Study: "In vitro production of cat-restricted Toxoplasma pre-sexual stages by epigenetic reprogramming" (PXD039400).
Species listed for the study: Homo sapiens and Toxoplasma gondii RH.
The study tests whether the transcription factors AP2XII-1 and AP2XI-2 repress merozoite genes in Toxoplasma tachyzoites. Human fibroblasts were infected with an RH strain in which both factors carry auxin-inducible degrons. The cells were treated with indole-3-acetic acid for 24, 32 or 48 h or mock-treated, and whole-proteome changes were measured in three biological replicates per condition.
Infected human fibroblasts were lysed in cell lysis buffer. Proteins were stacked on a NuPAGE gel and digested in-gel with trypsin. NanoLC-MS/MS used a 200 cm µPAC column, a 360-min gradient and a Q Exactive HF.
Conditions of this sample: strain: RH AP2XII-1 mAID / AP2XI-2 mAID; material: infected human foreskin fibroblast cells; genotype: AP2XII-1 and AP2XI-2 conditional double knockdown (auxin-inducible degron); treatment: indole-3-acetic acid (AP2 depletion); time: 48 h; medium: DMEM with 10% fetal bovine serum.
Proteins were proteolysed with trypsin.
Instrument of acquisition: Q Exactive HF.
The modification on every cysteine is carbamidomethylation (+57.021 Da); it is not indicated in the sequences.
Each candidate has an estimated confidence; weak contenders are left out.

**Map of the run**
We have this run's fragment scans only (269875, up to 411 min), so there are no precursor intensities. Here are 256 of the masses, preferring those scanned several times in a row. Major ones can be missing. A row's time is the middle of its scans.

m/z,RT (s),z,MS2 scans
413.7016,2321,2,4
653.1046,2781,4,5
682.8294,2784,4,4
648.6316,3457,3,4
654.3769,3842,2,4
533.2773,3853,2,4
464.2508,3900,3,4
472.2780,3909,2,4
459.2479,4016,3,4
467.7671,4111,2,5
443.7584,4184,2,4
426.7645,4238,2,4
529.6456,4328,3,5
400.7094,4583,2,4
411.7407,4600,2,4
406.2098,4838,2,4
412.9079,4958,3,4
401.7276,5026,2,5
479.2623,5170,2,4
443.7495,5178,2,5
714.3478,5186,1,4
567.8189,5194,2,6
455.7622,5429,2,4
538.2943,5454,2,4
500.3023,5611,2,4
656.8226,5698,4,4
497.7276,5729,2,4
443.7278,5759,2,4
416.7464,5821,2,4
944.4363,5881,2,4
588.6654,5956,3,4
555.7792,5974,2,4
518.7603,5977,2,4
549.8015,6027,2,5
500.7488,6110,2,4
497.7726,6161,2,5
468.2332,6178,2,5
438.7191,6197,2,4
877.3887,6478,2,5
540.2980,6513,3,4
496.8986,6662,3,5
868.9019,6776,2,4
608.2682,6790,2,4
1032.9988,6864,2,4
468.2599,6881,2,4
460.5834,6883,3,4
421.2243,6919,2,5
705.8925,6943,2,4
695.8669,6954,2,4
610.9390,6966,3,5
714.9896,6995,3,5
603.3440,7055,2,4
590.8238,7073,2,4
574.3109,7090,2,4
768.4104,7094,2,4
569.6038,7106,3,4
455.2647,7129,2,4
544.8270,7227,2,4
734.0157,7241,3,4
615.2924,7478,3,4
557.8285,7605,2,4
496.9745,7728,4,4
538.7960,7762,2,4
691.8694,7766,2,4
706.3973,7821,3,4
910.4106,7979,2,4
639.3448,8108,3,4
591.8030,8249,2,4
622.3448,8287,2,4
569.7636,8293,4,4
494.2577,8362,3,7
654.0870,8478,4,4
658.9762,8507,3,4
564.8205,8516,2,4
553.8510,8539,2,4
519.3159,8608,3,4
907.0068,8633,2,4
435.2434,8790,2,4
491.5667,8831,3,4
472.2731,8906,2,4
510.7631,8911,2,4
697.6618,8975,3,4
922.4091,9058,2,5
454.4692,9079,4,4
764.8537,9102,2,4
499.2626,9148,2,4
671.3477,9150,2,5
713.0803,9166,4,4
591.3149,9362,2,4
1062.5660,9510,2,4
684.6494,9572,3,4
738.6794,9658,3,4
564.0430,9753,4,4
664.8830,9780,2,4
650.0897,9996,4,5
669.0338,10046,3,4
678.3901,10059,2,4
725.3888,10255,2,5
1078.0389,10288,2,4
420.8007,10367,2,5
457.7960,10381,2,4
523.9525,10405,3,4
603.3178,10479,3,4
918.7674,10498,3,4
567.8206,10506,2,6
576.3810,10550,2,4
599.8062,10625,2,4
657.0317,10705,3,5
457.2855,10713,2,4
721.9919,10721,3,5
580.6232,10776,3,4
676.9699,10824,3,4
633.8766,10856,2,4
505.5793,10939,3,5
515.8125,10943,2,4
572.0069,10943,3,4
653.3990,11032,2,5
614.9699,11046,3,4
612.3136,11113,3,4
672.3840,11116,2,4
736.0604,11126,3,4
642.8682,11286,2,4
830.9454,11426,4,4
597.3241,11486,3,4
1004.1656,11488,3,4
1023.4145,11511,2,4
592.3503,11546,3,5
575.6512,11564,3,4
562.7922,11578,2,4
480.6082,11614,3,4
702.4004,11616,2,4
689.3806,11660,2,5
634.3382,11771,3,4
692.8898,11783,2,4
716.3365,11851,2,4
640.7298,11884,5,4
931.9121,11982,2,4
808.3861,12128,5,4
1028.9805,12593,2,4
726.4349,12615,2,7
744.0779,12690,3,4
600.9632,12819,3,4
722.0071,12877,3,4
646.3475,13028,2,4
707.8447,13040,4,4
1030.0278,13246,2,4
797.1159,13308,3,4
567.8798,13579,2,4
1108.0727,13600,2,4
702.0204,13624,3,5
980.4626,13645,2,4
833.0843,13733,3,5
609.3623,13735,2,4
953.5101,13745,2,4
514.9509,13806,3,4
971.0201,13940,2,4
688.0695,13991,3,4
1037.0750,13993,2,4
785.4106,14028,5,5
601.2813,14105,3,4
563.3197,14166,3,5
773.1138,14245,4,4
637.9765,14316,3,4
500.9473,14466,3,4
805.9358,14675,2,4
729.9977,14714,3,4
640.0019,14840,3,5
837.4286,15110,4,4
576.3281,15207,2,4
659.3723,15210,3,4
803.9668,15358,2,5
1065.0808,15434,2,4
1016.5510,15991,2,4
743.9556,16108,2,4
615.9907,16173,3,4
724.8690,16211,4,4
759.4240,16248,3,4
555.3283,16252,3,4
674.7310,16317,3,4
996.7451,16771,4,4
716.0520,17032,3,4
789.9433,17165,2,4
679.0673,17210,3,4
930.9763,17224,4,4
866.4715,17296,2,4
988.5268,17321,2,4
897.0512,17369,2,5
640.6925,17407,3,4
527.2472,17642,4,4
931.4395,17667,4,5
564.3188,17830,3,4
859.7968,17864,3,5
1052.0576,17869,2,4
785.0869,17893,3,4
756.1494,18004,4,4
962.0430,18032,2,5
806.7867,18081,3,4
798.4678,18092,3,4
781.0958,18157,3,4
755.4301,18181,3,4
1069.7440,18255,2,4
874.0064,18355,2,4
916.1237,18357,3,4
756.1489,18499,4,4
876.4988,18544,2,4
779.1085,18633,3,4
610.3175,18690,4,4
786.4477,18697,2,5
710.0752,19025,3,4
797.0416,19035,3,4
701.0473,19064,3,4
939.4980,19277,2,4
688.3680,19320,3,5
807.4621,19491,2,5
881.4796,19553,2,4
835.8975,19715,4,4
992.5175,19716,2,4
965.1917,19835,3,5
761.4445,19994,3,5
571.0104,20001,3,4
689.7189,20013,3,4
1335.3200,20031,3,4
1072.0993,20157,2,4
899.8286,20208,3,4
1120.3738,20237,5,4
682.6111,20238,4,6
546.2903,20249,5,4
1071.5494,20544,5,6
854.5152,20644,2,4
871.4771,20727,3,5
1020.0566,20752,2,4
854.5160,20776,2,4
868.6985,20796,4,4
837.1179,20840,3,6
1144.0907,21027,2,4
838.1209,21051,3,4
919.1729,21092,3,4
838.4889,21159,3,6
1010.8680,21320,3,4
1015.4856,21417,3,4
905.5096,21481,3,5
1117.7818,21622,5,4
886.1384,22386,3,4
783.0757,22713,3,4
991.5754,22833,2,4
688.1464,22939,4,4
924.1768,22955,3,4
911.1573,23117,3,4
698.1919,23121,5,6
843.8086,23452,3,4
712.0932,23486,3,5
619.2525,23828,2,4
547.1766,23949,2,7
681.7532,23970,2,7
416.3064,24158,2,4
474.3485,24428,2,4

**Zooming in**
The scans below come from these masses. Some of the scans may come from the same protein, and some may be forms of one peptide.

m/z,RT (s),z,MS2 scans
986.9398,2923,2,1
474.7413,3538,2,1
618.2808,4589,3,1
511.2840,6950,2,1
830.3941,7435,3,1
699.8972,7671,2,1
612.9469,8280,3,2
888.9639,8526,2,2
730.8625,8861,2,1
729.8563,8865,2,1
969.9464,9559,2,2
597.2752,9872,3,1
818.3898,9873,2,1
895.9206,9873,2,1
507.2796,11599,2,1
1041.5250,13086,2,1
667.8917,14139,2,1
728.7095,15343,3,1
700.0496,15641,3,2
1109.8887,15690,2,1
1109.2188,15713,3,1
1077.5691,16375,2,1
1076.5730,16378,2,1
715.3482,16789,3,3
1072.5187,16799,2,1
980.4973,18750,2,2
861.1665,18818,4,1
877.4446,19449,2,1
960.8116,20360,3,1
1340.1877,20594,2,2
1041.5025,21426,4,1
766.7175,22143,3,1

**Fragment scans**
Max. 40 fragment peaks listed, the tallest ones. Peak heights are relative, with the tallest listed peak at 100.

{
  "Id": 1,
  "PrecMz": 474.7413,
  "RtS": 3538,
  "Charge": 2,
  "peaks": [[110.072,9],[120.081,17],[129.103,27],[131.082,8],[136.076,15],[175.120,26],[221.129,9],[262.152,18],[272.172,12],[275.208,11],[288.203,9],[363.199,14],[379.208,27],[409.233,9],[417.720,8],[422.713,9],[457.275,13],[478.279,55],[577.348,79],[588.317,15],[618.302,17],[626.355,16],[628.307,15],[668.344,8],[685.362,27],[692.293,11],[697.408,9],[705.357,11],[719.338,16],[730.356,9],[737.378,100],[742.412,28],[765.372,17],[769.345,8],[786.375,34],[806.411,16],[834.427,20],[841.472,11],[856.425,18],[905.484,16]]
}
Ion assignments: {"120.08": "F immonium", "175.12": "y_1", "379.21": "y_3", "417.72": "y_7^2", "478.28": "y_4", "577.35": "y_5", "737.38": "y_6", "834.43": "y_7"}
Possible sequences: {"NPCVVGFR": "secure, 99%"}

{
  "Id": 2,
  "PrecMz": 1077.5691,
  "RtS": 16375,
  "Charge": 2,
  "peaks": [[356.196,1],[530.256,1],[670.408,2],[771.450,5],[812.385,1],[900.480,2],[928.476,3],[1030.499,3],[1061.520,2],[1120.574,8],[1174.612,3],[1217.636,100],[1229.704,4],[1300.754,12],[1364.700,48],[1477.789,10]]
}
Ion assignments: {"530.26": "b_5-17", "670.41": "y_5", "771.45": "y_6", "900.48": "y_7", "1120.57": "y_9", "1217.64": "y_10", "1364.70": "y_11", "1477.79": "y_12"}
Possible sequences: {"VIGYNQLFPGYETPLWVR selected as M+2": "probable, 85%", "something else": "outside chance, 15%"}

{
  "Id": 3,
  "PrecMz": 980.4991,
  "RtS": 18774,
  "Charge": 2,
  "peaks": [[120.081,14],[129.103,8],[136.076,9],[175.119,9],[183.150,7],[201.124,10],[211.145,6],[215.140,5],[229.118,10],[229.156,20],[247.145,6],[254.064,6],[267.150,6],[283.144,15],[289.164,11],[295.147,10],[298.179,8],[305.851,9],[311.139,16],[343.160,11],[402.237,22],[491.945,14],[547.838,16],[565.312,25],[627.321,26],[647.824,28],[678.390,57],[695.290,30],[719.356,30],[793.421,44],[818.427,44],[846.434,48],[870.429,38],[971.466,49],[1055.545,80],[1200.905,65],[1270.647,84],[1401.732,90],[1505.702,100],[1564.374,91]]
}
Ion assignments: {"120.08": "F immonium", "136.08": "Y immonium", "175.12": "y_1", "201.12": "a_2", "229.12": "b_2", "289.16": "y_3", "343.16": "DIN internal", "565.31": "y_5", "627.32": "y_11-17^2", "678.39": "y_6", "793.42": "y_7", "1055.55": "y_9", "1270.65": "y_11"}
Possible sequences: {"IDINSFSQYVDLYLGGR": "secure, 99%"}

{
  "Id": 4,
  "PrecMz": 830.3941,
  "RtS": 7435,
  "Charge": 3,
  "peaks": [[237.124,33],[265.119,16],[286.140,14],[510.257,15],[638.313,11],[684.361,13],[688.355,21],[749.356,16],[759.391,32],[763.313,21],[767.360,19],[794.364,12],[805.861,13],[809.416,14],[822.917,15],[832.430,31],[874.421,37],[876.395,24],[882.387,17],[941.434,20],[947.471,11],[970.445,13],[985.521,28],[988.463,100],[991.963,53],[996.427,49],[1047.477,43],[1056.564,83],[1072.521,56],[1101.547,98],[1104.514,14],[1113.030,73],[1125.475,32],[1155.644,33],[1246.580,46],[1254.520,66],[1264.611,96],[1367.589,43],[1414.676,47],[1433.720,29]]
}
Ion assignments: {"237.12": "a_2", "265.12": "b_2", "286.14": "GLD internal", "510.26": "y_4", "638.31": "y_5", "749.36": "y_6-18", "767.36": "y_6", "805.86": "y_13^2", "882.39": "y_7", "941.43": "y_16^2", "991.96": "y_17^2", "996.43": "y_8", "1047.48": "y_18-18^2", "1104.51": "y_19-17^2", "1113.03": "y_19^2", "1125.48": "y_9", "1254.52": "y_10", "1367.59": "y_11"}
Possible sequences: {"TYIETTGLDKLEENDEQFSEK": "secure, 99%"}

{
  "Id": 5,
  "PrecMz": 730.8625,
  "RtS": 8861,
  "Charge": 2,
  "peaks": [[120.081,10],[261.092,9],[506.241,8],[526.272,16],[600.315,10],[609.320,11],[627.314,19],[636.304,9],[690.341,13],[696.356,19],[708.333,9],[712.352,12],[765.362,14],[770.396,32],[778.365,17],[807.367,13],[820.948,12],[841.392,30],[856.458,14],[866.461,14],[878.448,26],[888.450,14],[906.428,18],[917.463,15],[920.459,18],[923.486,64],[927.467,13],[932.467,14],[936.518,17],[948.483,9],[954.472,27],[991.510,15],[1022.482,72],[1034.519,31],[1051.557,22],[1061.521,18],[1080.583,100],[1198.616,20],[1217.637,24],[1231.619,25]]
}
Ion assignments: {"120.08": "F immonium", "261.09": "b_2", "526.27": "y_10^2", "609.32": "y_5", "696.36": "y_6", "866.46": "y_8", "923.49": "y_9", "1034.52": "y_10-17", "1051.56": "y_10", "1198.62": "y_11"}
Possible sequences: {"MEFQGGLSSFVEK selected as M+2": "probable, 90%"}

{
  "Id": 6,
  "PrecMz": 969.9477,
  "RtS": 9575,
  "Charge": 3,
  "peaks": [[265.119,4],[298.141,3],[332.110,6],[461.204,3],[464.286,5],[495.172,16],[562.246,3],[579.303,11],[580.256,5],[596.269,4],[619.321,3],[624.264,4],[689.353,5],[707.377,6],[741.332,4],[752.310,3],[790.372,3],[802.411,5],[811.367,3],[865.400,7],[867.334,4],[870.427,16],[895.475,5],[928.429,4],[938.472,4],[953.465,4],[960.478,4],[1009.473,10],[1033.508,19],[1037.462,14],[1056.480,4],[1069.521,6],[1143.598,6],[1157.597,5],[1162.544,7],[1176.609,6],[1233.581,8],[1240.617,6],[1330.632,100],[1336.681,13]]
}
Ion assignments: none made
Possible sequences: unknown

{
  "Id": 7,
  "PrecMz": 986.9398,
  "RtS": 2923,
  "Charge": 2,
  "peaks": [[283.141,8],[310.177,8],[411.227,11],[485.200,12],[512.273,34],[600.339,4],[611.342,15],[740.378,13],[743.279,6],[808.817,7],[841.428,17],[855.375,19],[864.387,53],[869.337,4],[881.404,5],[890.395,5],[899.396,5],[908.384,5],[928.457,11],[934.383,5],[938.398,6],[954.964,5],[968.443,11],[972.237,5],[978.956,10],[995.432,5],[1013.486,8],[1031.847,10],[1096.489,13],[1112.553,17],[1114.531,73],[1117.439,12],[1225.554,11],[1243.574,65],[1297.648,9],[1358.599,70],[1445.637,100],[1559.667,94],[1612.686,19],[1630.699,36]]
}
Ion assignments: {"283.14": "PAN internal", "310.18": "y_2", "411.23": "y_3", "485.20": "PANSD internal", "512.27": "y_4", "611.34": "y_5", "740.38": "y_6", "841.43": "y_7", "855.38": "y_16-18^2", "864.39": "y_16^2", "899.40": "y_17-17^2", "928.46": "y_8", "1114.53": "y_10", "1225.55": "y_11-18", "1243.57": "y_11", "1358.60": "y_12", "1445.64": "y_13", "1559.67": "y_14", "1612.69": "y_15-18", "1630.70": "y_15"}
Possible sequences: {"ASSPANSDEEGSTEVTTYK": "secure, 99%"}

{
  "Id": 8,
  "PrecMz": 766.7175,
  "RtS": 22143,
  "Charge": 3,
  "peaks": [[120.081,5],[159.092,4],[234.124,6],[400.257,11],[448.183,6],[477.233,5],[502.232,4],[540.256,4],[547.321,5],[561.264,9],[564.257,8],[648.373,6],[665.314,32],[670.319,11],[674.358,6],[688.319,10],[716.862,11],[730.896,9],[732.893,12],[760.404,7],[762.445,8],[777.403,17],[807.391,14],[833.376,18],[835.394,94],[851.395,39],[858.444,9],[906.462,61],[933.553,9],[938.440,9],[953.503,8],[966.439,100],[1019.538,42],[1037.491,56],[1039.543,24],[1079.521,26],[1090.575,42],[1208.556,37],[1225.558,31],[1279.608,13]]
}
Ion assignments: {"120.08": "F immonium", "400.26": "y_4", "502.23": "b_4", "540.26": "b_9^2", "547.32": "y_5", "648.37": "y_6", "670.32": "b_6-18", "688.32": "b_6", "777.40": "y_7", "835.39": "b_7", "906.46": "y_8", "938.44": "a_8", "966.44": "b_8", "1019.54": "y_9", "1079.52": "b_9", "1090.58": "y_10", "1208.56": "b_10", "1279.61": "b_11"}
Possible sequences: {"RETDVSFMIEALEETFGPVK": "secure, 99%"}

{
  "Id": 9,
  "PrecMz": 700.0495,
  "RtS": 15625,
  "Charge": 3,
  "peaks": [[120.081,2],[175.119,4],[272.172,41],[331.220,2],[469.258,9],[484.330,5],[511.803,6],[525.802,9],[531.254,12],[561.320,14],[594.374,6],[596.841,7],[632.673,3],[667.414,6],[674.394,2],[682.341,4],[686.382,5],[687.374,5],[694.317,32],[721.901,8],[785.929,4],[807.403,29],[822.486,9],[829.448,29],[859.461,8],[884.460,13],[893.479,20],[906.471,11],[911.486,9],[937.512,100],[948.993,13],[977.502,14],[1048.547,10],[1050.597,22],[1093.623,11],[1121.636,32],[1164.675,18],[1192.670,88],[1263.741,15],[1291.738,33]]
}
Ion assignments: {"175.12": "y_1", "272.17": "y_2", "469.26": "b_8^2", "525.80": "b_9^2", "531.25": "y_5", "561.32": "b_10^2", "594.37": "b_5", "596.84": "b_11^2", "682.34": "PIQLDD internal", "694.32": "y_6", "807.40": "y_7", "822.49": "b_7", "906.47": "y_8", "937.51": "b_8", "977.50": "y_9", "1048.55": "y_10", "1050.60": "b_9", "1121.64": "b_10", "1164.68": "a_11", "1192.67": "b_11", "1263.74": "a_12", "1291.74": "b_12"}
Possible sequences: {"VRPIQLDDIAAVLYGSDPR": "secure, 99%"}

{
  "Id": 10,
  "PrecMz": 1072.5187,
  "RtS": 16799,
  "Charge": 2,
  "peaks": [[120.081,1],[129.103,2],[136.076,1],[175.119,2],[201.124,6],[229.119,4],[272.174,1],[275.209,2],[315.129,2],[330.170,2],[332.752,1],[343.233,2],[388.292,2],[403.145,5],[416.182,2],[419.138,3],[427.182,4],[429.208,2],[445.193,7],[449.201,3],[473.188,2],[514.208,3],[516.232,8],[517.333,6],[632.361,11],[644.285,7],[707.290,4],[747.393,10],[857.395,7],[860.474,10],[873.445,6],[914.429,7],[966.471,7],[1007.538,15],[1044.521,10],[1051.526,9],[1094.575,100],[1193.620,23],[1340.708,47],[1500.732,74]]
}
Ion assignments: {"120.08": "F immonium", "129.10": "y_1-18", "201.12": "a_2", "229.12": "b_2", "275.21": "y_2", "315.13": "DAQ internal", "330.17": "b_3", "388.29": "y_3", "427.18": "b_4-18", "445.19": "b_4", "473.19": "LDDE internal", "516.23": "b_5", "517.33": "y_4", "632.36": "y_5", "644.29": "b_6", "747.39": "y_6", "860.47": "y_7", "1007.54": "y_8", "1094.58": "y_9", "1193.62": "y_10", "1340.71": "y_11", "1500.73": "y_12"}
Possible sequences: {"DITDAQCFVSFLDDEIKK": "secure, 99%"}

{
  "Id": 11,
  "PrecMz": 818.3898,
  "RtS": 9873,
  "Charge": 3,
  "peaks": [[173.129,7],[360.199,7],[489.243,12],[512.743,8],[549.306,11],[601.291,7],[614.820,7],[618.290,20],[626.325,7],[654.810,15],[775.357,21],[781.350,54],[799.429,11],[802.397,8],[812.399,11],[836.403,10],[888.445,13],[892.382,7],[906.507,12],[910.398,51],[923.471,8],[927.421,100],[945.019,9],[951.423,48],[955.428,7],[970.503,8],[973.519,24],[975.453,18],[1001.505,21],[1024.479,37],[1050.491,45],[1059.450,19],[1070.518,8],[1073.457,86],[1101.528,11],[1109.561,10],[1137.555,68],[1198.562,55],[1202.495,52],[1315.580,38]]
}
Ion assignments: {"360.20": "y_3", "489.24": "y_4", "512.74": "b_9^2", "618.29": "y_5", "626.33": "b_5", "781.35": "y_6", "812.40": "b_7", "836.40": "b_14^2", "892.38": "y_7-18", "910.40": "y_7", "927.42": "b_8", "1024.48": "b_9", "1073.46": "y_8", "1109.56": "a_10", "1137.56": "b_10", "1202.50": "y_9", "1315.58": "y_10"}
Possible sequences: {"LVFHEADDPILEYEYEEGQR selected as M+1": "secure, 99%"}

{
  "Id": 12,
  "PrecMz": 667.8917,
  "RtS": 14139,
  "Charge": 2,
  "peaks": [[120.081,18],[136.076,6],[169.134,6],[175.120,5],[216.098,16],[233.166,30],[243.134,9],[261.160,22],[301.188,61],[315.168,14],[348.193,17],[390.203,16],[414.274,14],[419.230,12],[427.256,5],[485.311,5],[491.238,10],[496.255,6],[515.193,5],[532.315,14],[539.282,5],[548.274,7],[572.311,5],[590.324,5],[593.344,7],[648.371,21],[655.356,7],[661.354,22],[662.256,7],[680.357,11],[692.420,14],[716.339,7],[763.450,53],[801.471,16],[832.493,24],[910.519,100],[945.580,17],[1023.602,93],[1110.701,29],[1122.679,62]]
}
Ion assignments: {"120.08": "F immonium", "136.08": "Y immonium", "233.17": "a_2", "261.16": "b_2", "301.19": "y_3", "348.19": "ALY internal", "390.20": "b_3", "414.27": "y_4", "419.23": "ALYA internal", "427.26": "LELA internal", "485.31": "y_5", "648.37": "y_6", "832.49": "y_8", "945.58": "y_9"}
Possible sequences: {"FLELALYALPGK": "secure, 99%"}

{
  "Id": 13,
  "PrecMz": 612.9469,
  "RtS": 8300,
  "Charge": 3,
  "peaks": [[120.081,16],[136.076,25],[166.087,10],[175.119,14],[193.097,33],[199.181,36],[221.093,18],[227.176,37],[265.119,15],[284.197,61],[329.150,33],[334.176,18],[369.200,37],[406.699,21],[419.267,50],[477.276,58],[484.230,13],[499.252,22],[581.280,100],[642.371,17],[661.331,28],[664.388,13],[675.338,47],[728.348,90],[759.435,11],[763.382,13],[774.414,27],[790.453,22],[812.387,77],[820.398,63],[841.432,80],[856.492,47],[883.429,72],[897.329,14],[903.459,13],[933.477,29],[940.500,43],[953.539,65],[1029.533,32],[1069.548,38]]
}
Ion assignments: {"120.08": "F immonium", "136.08": "Y immonium", "175.12": "y_1", "265.12": "a_2", "369.20": "y_3", "484.23": "y_4", "581.28": "y_5", "728.35": "y_6", "841.43": "y_7", "897.33": "b_8", "940.50": "y_8", "1069.55": "y_9"}
Possible sequences: {"YEAGDTMEVLFPDGHR": "secure, 99%"}

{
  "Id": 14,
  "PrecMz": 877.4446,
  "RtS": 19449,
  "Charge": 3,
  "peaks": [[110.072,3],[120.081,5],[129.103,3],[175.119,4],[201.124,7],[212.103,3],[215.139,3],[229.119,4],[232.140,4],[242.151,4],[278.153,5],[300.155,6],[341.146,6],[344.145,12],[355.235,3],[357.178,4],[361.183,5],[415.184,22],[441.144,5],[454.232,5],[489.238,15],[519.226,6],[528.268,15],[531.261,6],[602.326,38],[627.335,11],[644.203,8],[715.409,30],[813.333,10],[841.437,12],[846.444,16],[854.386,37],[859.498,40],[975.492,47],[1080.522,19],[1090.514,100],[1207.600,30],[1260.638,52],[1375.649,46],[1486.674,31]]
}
Ion assignments: {"175.12": "y_1", "201.12": "a_2", "229.12": "b_2", "232.14": "y_2", "242.15": "LQ internal", "300.16": "LDA internal", "344.15": "b_3", "355.24": "LLQ internal", "361.18": "y_3", "415.18": "b_4", "489.24": "y_4", "528.27": "b_5", "602.33": "y_5", "627.34": "b_6", "715.41": "y_6", "846.44": "y_7", "975.49": "y_8", "1090.51": "y_9", "1260.64": "y_11", "1375.65": "y_12", "1486.67": "y_13-17"}
Possible sequences: {"DLDALVAALDKQDGIDEMLLQEGR selected as M+2": "favoured, 75%", "DLDALVAALDKQ[+0.9840]DGIDEMLLQEGR selected as M+1": "outside chance, 20%"}

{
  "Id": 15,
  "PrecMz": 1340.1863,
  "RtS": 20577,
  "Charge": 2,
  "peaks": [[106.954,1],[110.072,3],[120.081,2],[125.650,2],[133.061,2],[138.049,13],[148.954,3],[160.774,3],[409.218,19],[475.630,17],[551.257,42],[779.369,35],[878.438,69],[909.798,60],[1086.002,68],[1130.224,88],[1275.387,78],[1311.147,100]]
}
Ion assignments: {"110.07": "H immonium", "409.22": "y_3", "779.37": "b_6", "878.44": "b_7"}
Possible sequences: {"LM[+15.9949]LHMHVDRDPQEQVTPVKYAR": "uncertain, 40%", "LMLHM[+15.9949]HVDRDPQEQVTPVKYAR": "outside chance, 20%", "something else": "uncertain, 40%"}

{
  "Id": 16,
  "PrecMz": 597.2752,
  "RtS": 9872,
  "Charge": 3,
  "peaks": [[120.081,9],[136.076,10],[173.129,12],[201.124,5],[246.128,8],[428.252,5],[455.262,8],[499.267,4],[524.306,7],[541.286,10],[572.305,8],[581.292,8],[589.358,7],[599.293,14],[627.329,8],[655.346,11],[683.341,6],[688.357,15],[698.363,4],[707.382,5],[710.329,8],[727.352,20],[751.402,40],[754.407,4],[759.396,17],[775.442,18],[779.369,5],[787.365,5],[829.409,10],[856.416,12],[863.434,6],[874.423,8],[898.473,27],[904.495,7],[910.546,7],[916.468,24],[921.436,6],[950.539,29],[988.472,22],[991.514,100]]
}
Ion assignments: {"120.08": "F immonium", "136.08": "Y immonium", "499.27": "b_4", "599.29": "y_5", "627.33": "b_5", "710.33": "y_6-17", "727.35": "y_6"}
Possible sequences: {"THFLQCFEQGFYGR": "probable, 90%"}

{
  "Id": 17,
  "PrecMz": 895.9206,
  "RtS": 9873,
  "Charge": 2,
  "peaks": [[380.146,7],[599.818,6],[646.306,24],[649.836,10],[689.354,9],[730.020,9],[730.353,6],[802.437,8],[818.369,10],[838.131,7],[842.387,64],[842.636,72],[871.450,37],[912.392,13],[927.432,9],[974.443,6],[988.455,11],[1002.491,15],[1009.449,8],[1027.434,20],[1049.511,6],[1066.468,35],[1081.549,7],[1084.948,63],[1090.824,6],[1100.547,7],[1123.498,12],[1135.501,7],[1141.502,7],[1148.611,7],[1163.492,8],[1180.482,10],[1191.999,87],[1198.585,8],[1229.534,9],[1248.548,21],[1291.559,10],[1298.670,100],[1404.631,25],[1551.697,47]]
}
Ion assignments: {"1163.49": "y_9", "1248.55": "b_10", "1291.56": "y_10", "1404.63": "y_11", "1551.70": "y_12"}
Possible sequences: {"THFLQCFEQGFYGR selected as M+1": "favoured, 75%", "something else": "outside chance, 25%"}

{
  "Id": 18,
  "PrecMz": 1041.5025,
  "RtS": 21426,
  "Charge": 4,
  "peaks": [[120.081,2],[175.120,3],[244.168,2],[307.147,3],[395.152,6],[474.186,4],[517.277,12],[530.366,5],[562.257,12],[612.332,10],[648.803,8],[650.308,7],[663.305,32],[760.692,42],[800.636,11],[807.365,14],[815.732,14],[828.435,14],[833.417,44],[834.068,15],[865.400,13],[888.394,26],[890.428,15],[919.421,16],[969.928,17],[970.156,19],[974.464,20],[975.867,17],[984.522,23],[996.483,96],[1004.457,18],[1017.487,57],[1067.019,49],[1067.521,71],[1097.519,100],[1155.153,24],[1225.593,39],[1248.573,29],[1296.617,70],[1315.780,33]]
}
Ion assignments: {"120.08": "F immonium", "175.12": "y_1", "395.15": "b_3", "474.19": "b_4-18", "562.26": "y_5", "648.80": "y_12^2", "663.31": "y_6", "760.69": "b_19^3", "833.42": "y_8", "996.48": "y_9", "1017.49": "b_17^2", "1067.02": "b_18^2", "1067.52": "b_18^2+i", "1097.52": "y_10", "1225.59": "y_11", "1296.62": "y_12"}
Possible sequences: {"CPHPLTFDVNNPLHLDYVM[+15.9949]AAANLFAQTYGLTGSQDR": "probable, 90%"}

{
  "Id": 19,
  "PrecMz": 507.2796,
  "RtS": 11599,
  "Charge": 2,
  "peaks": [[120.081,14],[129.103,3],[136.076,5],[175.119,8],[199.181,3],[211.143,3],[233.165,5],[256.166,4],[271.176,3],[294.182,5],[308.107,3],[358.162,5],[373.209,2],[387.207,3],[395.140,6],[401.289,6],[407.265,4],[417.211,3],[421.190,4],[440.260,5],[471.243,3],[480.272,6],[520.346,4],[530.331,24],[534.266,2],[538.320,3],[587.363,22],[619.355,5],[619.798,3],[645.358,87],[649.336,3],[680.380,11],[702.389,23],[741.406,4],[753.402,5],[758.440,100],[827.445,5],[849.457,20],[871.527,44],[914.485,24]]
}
Ion assignments: {"120.08": "F immonium", "129.10": "y_1-18", "294.18": "y_2", "407.27": "y_3", "520.35": "y_4", "680.38": "y_5", "827.45": "y_6", "914.49": "y_7"}
Possible sequences: {"VSFCILFK": "probable, 90%"}
Further peaks fit a co-eluting peptide: AALLDEILR [z=2] - y_1 175.12, b_3 256.17, y_3 401.29, y_4 530.33, y_5 645.36, y_6 758.44, y_7 871.53

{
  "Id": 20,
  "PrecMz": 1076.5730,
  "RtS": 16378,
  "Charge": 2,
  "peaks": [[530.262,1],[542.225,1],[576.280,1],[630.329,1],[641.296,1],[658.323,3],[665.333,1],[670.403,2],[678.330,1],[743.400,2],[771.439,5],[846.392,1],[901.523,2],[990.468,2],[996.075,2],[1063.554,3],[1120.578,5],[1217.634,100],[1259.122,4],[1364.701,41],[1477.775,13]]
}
Ion assignments: {"530.26": "b_5-17", "658.32": "b_6-17", "670.40": "y_5", "771.44": "y_6", "1063.55": "y_8", "1120.58": "y_9", "1217.63": "y_10", "1364.70": "y_11", "1477.78": "y_12"}
Possible sequences: {"VIGYNQLFPGYETPLWVR": "probable, 90%"}

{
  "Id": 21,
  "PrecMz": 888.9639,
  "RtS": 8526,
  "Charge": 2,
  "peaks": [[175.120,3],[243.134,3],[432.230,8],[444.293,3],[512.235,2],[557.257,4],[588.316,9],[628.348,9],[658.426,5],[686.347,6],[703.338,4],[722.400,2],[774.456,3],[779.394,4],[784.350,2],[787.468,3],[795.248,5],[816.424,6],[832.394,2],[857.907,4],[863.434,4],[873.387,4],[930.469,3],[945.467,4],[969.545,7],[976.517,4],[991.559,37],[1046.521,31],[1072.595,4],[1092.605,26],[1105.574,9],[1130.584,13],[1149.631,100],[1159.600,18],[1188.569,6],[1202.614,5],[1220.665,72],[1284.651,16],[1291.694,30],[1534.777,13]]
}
Ion assignments: {"175.12": "y_1", "243.13": "b_2", "444.29": "y_4", "557.26": "b_5", "658.43": "y_6", "787.47": "y_7", "991.56": "y_9", "1092.61": "y_10", "1149.63": "y_11", "1220.67": "y_12", "1291.69": "y_13", "1534.78": "y_15"}
Possible sequences: {"IEENAAGTGFETIGLVR": "secure, 99%"}
Further peaks fit a co-eluting peptide: VM[+15.9949]NQMLTEIDGVGPMK [z=2] - y_4 432.23, y_6 588.32, y_8 816.42, y_9 945.47, y_10 1046.52, y_11 1159.60

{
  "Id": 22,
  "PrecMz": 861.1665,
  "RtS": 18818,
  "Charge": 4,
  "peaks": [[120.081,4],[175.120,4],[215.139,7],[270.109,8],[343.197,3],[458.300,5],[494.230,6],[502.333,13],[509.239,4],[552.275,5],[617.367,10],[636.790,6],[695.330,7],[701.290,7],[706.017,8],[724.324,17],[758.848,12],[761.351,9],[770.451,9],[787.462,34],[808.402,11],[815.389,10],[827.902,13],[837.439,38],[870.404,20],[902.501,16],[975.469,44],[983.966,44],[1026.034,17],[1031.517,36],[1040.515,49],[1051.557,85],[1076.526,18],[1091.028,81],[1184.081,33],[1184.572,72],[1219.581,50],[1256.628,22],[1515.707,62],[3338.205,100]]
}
Ion assignments: {"175.12": "y_1", "215.14": "a_2", "270.11": "GPD internal", "343.20": "TLQ internal", "494.23": "b_5-18", "502.33": "y_4", "617.37": "y_5", "770.45": "y_7-17", "787.46": "y_7", "870.40": "y_15^2", "902.50": "y_8", "975.47": "y_17-17^2", "983.97": "y_17^2", "1031.52": "y_9", "1040.52": "y_18^2", "1091.03": "y_19^2", "1184.08": "y_20^2", "1219.58": "y_21^2", "1515.71": "y_13"}
Possible sequences: {"ELGPDYGSLAAWTLQVSHHEMSEDGIDTLLR selected as M+1": "probable, 90%"}

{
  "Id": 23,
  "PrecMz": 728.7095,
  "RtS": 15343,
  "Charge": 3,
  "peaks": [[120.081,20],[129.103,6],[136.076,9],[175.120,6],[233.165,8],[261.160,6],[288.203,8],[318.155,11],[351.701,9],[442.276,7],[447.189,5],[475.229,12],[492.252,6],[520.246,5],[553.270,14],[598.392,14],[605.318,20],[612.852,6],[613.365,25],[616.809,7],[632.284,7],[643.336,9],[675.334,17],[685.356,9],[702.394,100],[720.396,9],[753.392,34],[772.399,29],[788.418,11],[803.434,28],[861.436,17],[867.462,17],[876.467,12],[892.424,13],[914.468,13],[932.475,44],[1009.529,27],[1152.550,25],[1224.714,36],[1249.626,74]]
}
Against scan 20, this peptide measures about 31.98 Da heavier. Shifted by that mass: scan 20's y_5 to 702.39, y_9 to 1152.55, y_10 to 1249.63.
Ion assignments: {"120.08": "F immonium", "136.08": "Y immonium", "175.12": "y_1", "261.16": "LF internal", "351.70": "y_5^2", "475.23": "y_3-17", "492.25": "y_3", "616.81": "y_10-17^2", "675.33": "b_6", "685.36": "y_5-17", "702.39": "y_5", "788.42": "b_7", "803.43": "y_6", "914.47": "y_7-18", "932.48": "y_7", "1152.55": "y_9", "1249.63": "y_10"}
Possible sequences: {"VIGYNQLFPGYETPLW[+31.9898]VR": "probable, 85%", "something else": "outside chance, 15%"}

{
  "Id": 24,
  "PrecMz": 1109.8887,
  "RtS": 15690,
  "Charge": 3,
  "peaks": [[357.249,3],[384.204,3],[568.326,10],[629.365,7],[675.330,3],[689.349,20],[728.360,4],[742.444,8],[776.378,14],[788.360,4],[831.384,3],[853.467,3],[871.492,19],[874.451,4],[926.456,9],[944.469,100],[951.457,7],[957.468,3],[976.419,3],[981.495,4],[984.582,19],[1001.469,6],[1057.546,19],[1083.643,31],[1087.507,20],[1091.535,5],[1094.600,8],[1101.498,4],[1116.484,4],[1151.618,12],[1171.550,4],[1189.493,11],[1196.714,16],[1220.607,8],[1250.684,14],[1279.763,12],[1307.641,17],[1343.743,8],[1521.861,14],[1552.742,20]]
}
Ion assignments: {"384.20": "b_3", "568.33": "b_5", "689.35": "y_7", "776.38": "y_8", "926.46": "y_10-18", "944.47": "y_10", "1057.55": "y_11", "1094.60": "b_10", "1151.62": "b_11", "1220.61": "y_12", "1250.68": "b_12", "1307.64": "y_13", "1552.74": "b_30-18^2"}
Possible sequences: {"VFHLAPSQTLGVFDFSNSASYLPASPASETGK selected as M+2": "probable, 85%", "IFHLGPSQTLGVFDFSNSASYLPASPASETGK selected as M+2": "outside chance, 5%"}

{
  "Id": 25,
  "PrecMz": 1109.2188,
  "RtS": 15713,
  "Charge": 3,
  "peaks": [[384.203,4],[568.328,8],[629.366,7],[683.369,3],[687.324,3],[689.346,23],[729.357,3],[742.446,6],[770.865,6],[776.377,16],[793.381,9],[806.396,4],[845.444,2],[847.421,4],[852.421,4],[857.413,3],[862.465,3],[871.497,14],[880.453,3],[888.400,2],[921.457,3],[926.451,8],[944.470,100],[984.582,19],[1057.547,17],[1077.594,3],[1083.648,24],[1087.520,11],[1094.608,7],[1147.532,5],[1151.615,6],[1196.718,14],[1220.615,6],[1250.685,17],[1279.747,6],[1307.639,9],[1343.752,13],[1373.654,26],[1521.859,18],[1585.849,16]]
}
Ion assignments: {"384.20": "b_3", "568.33": "b_5", "689.35": "y_7", "776.38": "y_8", "847.42": "y_9", "862.47": "b_8-18", "880.45": "b_8", "926.45": "y_10-18", "944.47": "y_10", "1057.55": "y_11", "1094.61": "b_10", "1151.62": "b_11", "1220.62": "y_12", "1250.69": "b_12", "1307.64": "y_13"}
Possible sequences: {"VFHLAPSQTLGVFDFSNSASYLPASPASETGK": "probable, 90%"}

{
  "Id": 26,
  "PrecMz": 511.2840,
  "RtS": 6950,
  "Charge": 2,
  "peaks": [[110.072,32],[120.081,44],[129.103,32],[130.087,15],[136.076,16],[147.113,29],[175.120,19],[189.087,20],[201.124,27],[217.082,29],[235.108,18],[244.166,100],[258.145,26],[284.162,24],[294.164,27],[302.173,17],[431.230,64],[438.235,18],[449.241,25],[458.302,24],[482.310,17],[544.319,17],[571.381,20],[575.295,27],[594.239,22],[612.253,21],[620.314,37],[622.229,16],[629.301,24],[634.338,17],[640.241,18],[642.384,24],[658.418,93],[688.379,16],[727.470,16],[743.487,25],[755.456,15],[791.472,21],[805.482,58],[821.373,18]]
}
Ion assignments: {"120.08": "F immonium", "129.10": "y_1-18", "130.09": "y_1-17", "147.11": "y_1", "189.09": "a_2", "217.08": "b_2", "244.17": "y_2", "284.16": "SIT-18 internal", "302.17": "SIT internal", "449.24": "FSIT internal", "458.30": "y_4", "571.38": "y_5", "658.42": "y_6", "805.48": "y_7"}
Possible sequences: {"TDFSITIPK": "secure, 99%"}

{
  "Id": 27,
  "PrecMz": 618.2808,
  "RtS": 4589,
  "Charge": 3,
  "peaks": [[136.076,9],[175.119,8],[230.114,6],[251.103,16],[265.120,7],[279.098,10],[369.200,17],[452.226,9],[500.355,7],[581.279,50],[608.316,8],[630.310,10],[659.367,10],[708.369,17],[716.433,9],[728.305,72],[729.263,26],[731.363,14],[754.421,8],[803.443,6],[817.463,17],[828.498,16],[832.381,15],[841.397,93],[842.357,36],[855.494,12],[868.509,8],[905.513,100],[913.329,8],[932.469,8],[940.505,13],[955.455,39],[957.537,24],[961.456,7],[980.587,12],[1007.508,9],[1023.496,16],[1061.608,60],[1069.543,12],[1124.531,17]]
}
Relative to scan 13, the neutral mass is about 16.00 Da heavier. Shared peaks include that scan's y_1, y_3, y_5, y_8 and y_9. Moved by the same mass: that scan's b_8 to 913.33.
Ion assignments: {"136.08": "Y immonium", "175.12": "y_1", "265.12": "a_2", "369.20": "y_3", "581.28": "y_5", "913.33": "b_8", "940.51": "y_8", "1069.54": "y_9"}
Possible sequences: {"YEAGDTM[+15.9949]EVLFPDGHR": "probable, 90%"}

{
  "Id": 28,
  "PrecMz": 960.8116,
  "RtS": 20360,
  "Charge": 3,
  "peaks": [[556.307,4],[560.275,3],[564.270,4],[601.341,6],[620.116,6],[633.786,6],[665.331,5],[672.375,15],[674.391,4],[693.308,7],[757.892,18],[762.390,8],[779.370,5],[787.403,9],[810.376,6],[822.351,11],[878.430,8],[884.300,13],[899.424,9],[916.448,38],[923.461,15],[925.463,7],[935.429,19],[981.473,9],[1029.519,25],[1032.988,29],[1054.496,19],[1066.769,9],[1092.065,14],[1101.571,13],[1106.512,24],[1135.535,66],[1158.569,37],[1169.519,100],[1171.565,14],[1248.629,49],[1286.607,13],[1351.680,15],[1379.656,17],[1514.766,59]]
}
Ion assignments: {"556.31": "b_5", "601.34": "y_6", "672.38": "y_7", "757.89": "y_14^2", "787.40": "y_8", "899.42": "y_9-17", "916.45": "y_9", "1029.52": "y_10", "1032.99": "y_19^2", "1106.51": "y_20^2", "1158.57": "y_11", "1514.77": "y_14"}
Possible sequences: {"ALIEELFSQGYDPMKEIEDAANAGIR": "probable, 90%"}

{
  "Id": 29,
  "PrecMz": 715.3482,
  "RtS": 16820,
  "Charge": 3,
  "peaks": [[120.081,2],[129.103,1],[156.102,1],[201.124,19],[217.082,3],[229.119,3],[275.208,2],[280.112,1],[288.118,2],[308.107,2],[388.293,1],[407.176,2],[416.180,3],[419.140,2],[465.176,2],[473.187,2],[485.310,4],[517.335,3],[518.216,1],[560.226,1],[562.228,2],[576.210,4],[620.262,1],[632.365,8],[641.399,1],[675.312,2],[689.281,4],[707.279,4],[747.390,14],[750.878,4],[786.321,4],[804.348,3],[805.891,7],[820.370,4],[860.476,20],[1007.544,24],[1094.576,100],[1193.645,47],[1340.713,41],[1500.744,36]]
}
Same neutral mass as scan 10, at another charge and at about the same time. Recurring here: scan 10's y_5, y_6, y_7, y_8, y_9, y_10, y_11 and y_12.
Ion assignments: {"120.08": "F immonium", "129.10": "y_1-18", "201.12": "a_2", "217.08": "TD internal", "229.12": "b_2", "275.21": "y_2", "280.11": "CF-28 internal", "288.12": "TDA internal", "308.11": "CF internal", "388.29": "y_3", "407.18": "CFV internal", "416.18": "TDAQ internal", "473.19": "LDDE internal", "517.34": "y_4", "632.37": "y_5", "747.39": "y_6", "750.88": "y_12^2", "860.48": "y_7", "1007.54": "y_8", "1094.58": "y_9", "1193.65": "y_10", "1340.71": "y_11", "1500.74": "y_12"}
Possible sequences: {"DITDAQCFVSFLDDEIKK": "secure, 99%"}

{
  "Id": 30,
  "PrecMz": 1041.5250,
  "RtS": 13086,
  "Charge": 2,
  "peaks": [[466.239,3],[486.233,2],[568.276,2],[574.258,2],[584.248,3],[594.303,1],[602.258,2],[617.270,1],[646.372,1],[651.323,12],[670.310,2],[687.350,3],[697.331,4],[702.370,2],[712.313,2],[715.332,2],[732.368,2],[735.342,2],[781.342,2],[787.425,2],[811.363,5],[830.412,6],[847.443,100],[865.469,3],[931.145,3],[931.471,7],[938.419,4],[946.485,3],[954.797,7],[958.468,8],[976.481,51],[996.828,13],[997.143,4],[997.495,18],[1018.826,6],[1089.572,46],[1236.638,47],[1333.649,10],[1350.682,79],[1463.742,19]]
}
Ion assignments: {"466.24": "y_4", "594.30": "y_5", "602.26": "b_6-17", "651.32": "y_6", "732.37": "b_7", "830.41": "y_8-17", "847.44": "y_8", "958.47": "y_9-18", "976.48": "y_9", "1089.57": "y_10", "1236.64": "y_11", "1333.65": "y_12-17", "1350.68": "y_12"}
Possible sequences: {"FVGSNNLNFLEPVGQFGSR": "secure, 99%"}

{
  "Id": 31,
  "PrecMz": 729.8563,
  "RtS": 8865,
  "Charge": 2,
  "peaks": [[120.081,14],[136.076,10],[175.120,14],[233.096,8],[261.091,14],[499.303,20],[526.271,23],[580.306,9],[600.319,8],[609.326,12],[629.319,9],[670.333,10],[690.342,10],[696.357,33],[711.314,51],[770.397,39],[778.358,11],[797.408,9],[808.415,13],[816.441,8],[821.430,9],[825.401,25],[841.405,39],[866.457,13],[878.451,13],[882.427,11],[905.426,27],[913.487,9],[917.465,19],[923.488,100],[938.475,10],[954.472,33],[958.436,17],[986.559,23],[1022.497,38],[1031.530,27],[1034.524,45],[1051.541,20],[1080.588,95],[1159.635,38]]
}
Ion assignments: {"120.08": "F immonium", "233.10": "a_2", "261.09": "b_2", "526.27": "y_10^2", "609.33": "y_5", "696.36": "y_6", "866.46": "y_8", "923.49": "y_9", "1034.52": "y_10-17", "1051.54": "y_10"}
Possible sequences: {"MEFQGGLSSFVEK": "probable, 90%"}

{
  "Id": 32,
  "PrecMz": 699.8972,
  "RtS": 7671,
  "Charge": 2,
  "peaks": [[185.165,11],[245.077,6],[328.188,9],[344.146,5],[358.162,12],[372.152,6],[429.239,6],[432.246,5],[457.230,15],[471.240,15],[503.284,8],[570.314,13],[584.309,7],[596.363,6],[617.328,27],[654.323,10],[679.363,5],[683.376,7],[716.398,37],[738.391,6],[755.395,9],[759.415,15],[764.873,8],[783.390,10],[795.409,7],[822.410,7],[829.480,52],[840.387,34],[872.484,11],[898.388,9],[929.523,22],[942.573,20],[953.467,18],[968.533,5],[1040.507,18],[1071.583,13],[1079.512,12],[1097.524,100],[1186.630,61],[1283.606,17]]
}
Ion assignments: {"185.17": "a_2", "245.08": "DE internal", "328.19": "b_3", "344.15": "VDE internal", "358.16": "DEI internal", "372.15": "NAAD internal", "432.25": "y_4", "457.23": "b_4", "503.28": "y_5", "570.31": "b_5", "617.33": "y_6", "716.40": "y_7", "829.48": "y_8", "942.57": "y_9", "1186.63": "y_11"}
Possible sequences: {"IVDEILVNAADVK": "secure, 99%"}

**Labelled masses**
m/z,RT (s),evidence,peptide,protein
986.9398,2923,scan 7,ASSPANSDEEGSTEVTTYK,SUSA family (A0A0F7V6E1)
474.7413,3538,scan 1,NPCVVGFR,IMC sub-compartment protein ISP3 (B9PJE6)
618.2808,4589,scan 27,YEAGDTM[+15.9949]EVLFPDGHR,IMC sub-compartment protein ISP3 (B9PJE6)
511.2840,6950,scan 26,TDFSITIPK,SUSA family (A0A0F7V6E1)
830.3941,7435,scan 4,TYIETTGLDKLEENDEQFSEK,Thioredoxin domain-containing protein (B9Q5T1)
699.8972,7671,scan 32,IVDEILVNAADVK,DNA topoisomerase 2 (A0A125YJP9)
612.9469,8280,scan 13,YEAGDTMEVLFPDGHR,IMC sub-compartment protein ISP3 (B9PJE6)
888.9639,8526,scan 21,IEENAAGTGFETIGLVR,DNA topoisomerase 2 (A0A125YJP9)
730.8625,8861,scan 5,MEFQGGLSSFVEK selected as M+2,Thioredoxin domain-containing protein (B9Q5T1)
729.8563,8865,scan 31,MEFQGGLSSFVEK,Thioredoxin domain-containing protein (B9Q5T1)
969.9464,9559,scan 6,unlabelled,-
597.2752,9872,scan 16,THFLQCFEQGFYGR,Thioredoxin domain-containing protein (B9Q5T1)
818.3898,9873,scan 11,LVFHEADDPILEYEYEEGQR selected as M+1,DNA topoisomerase 2 (A0A125YJP9)
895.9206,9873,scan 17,THFLQCFEQGFYGR selected as M+1 (uncertain),"Thioredoxin domain-containing protein (B9Q5T1), if the peptide is right"
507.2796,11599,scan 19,VSFCILFK,SUSA family (A0A0F7V6E1)
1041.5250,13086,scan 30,FVGSNNLNFLEPVGQFGSR,DNA topoisomerase 2 (A0A125YJP9)
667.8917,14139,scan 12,FLELALYALPGK,Thioredoxin domain-containing protein (B9Q5T1)
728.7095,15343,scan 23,VIGYNQLFPGYETPLW[+31.9898]VR,SUSA family (A0A0F7V6E1)
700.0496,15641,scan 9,VRPIQLDDIAAVLYGSDPR,IMC sub-compartment protein ISP3 (B9PJE6)
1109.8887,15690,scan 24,VFHLAPSQTLGVFDFSNSASYLPASPASETGK selected as M+2,-
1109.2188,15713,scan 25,VFHLAPSQTLGVFDFSNSASYLPASPASETGK,-
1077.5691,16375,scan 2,VIGYNQLFPGYETPLWVR selected as M+2,SUSA family (A0A0F7V6E1)
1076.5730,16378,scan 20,VIGYNQLFPGYETPLWVR,SUSA family (A0A0F7V6E1)
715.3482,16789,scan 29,DITDAQCFVSFLDDEIKK,IMC sub-compartment protein ISP3 (B9PJE6)
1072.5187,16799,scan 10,DITDAQCFVSFLDDEIKK,IMC sub-compartment protein ISP3 (B9PJE6)
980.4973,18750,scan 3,IDINSFSQYVDLYLGGR,DNA topoisomerase 2 (A0A125YJP9)
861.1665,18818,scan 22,ELGPDYGSLAAWTLQVSHHEMSEDGIDTLLR selected as M+1,Thioredoxin domain-containing protein (B9Q5T1)
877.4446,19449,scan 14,DLDALVAALDKQDGIDEMLLQEGR selected as M+2 (uncertain),DNA topoisomerase 2 (A0A125YJP9)
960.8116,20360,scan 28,ALIEELFSQGYDPMKEIEDAANAGIR,DNA topoisomerase 2 (A0A125YJP9)
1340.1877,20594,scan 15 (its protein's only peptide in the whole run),LM[+15.9949]LHMHVDRDPQEQVTPVKYAR (only a guess),"ITPR1, if the peptide is right (rests on one peptide)"
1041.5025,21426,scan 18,CPHPLTFDVNNPLHLDYVM[+15.9949]AAANLFAQTYGLTGSQDR,UBA1
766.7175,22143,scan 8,RETDVSFMIEALEETFGPVK,Thioredoxin domain-containing protein (B9Q5T1)

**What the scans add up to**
- Scans 1, 9, 10, 13, 27 and 29: 4 peptides of IMC sub-compartment protein ISP3 (BN1205_101640, B9PJE6, Toxoplasma gondii). These scans cover residues 45-60, 82-100, 112-119 and 133-150 of its 164 residues.
- Scans 2, 7, 19, 20, 23 and 26: 4 peptides of SUSA family (BN1205_080359, A0A0F7V6E1, Toxoplasma gondii). These scans cover residues 33-41, 105-141 and 154-161 of its 342 residues.
- Scans 3, 11, 14, 21, 28, 30 and 32: 7 peptides of DNA topoisomerase 2 (TGVEG_312230, A0A125YJP9, Toxoplasma gondii). These scans cover residues 92-104, 282-298, 827-845, 868-887, 951-967, 1124-1149 and 1227-1250 of its 1657 residues.
- Scans 4, 5, 8, 12, 16, 22 and 31: 6 peptides of Thioredoxin domain-containing protein (BN1205_017170, B9Q5T1, Toxoplasma gondii). These scans cover residues 191-242, 336-347, 597-616, 661-674 and 696-708 of its 944 residues. Scan 17 may belong here too.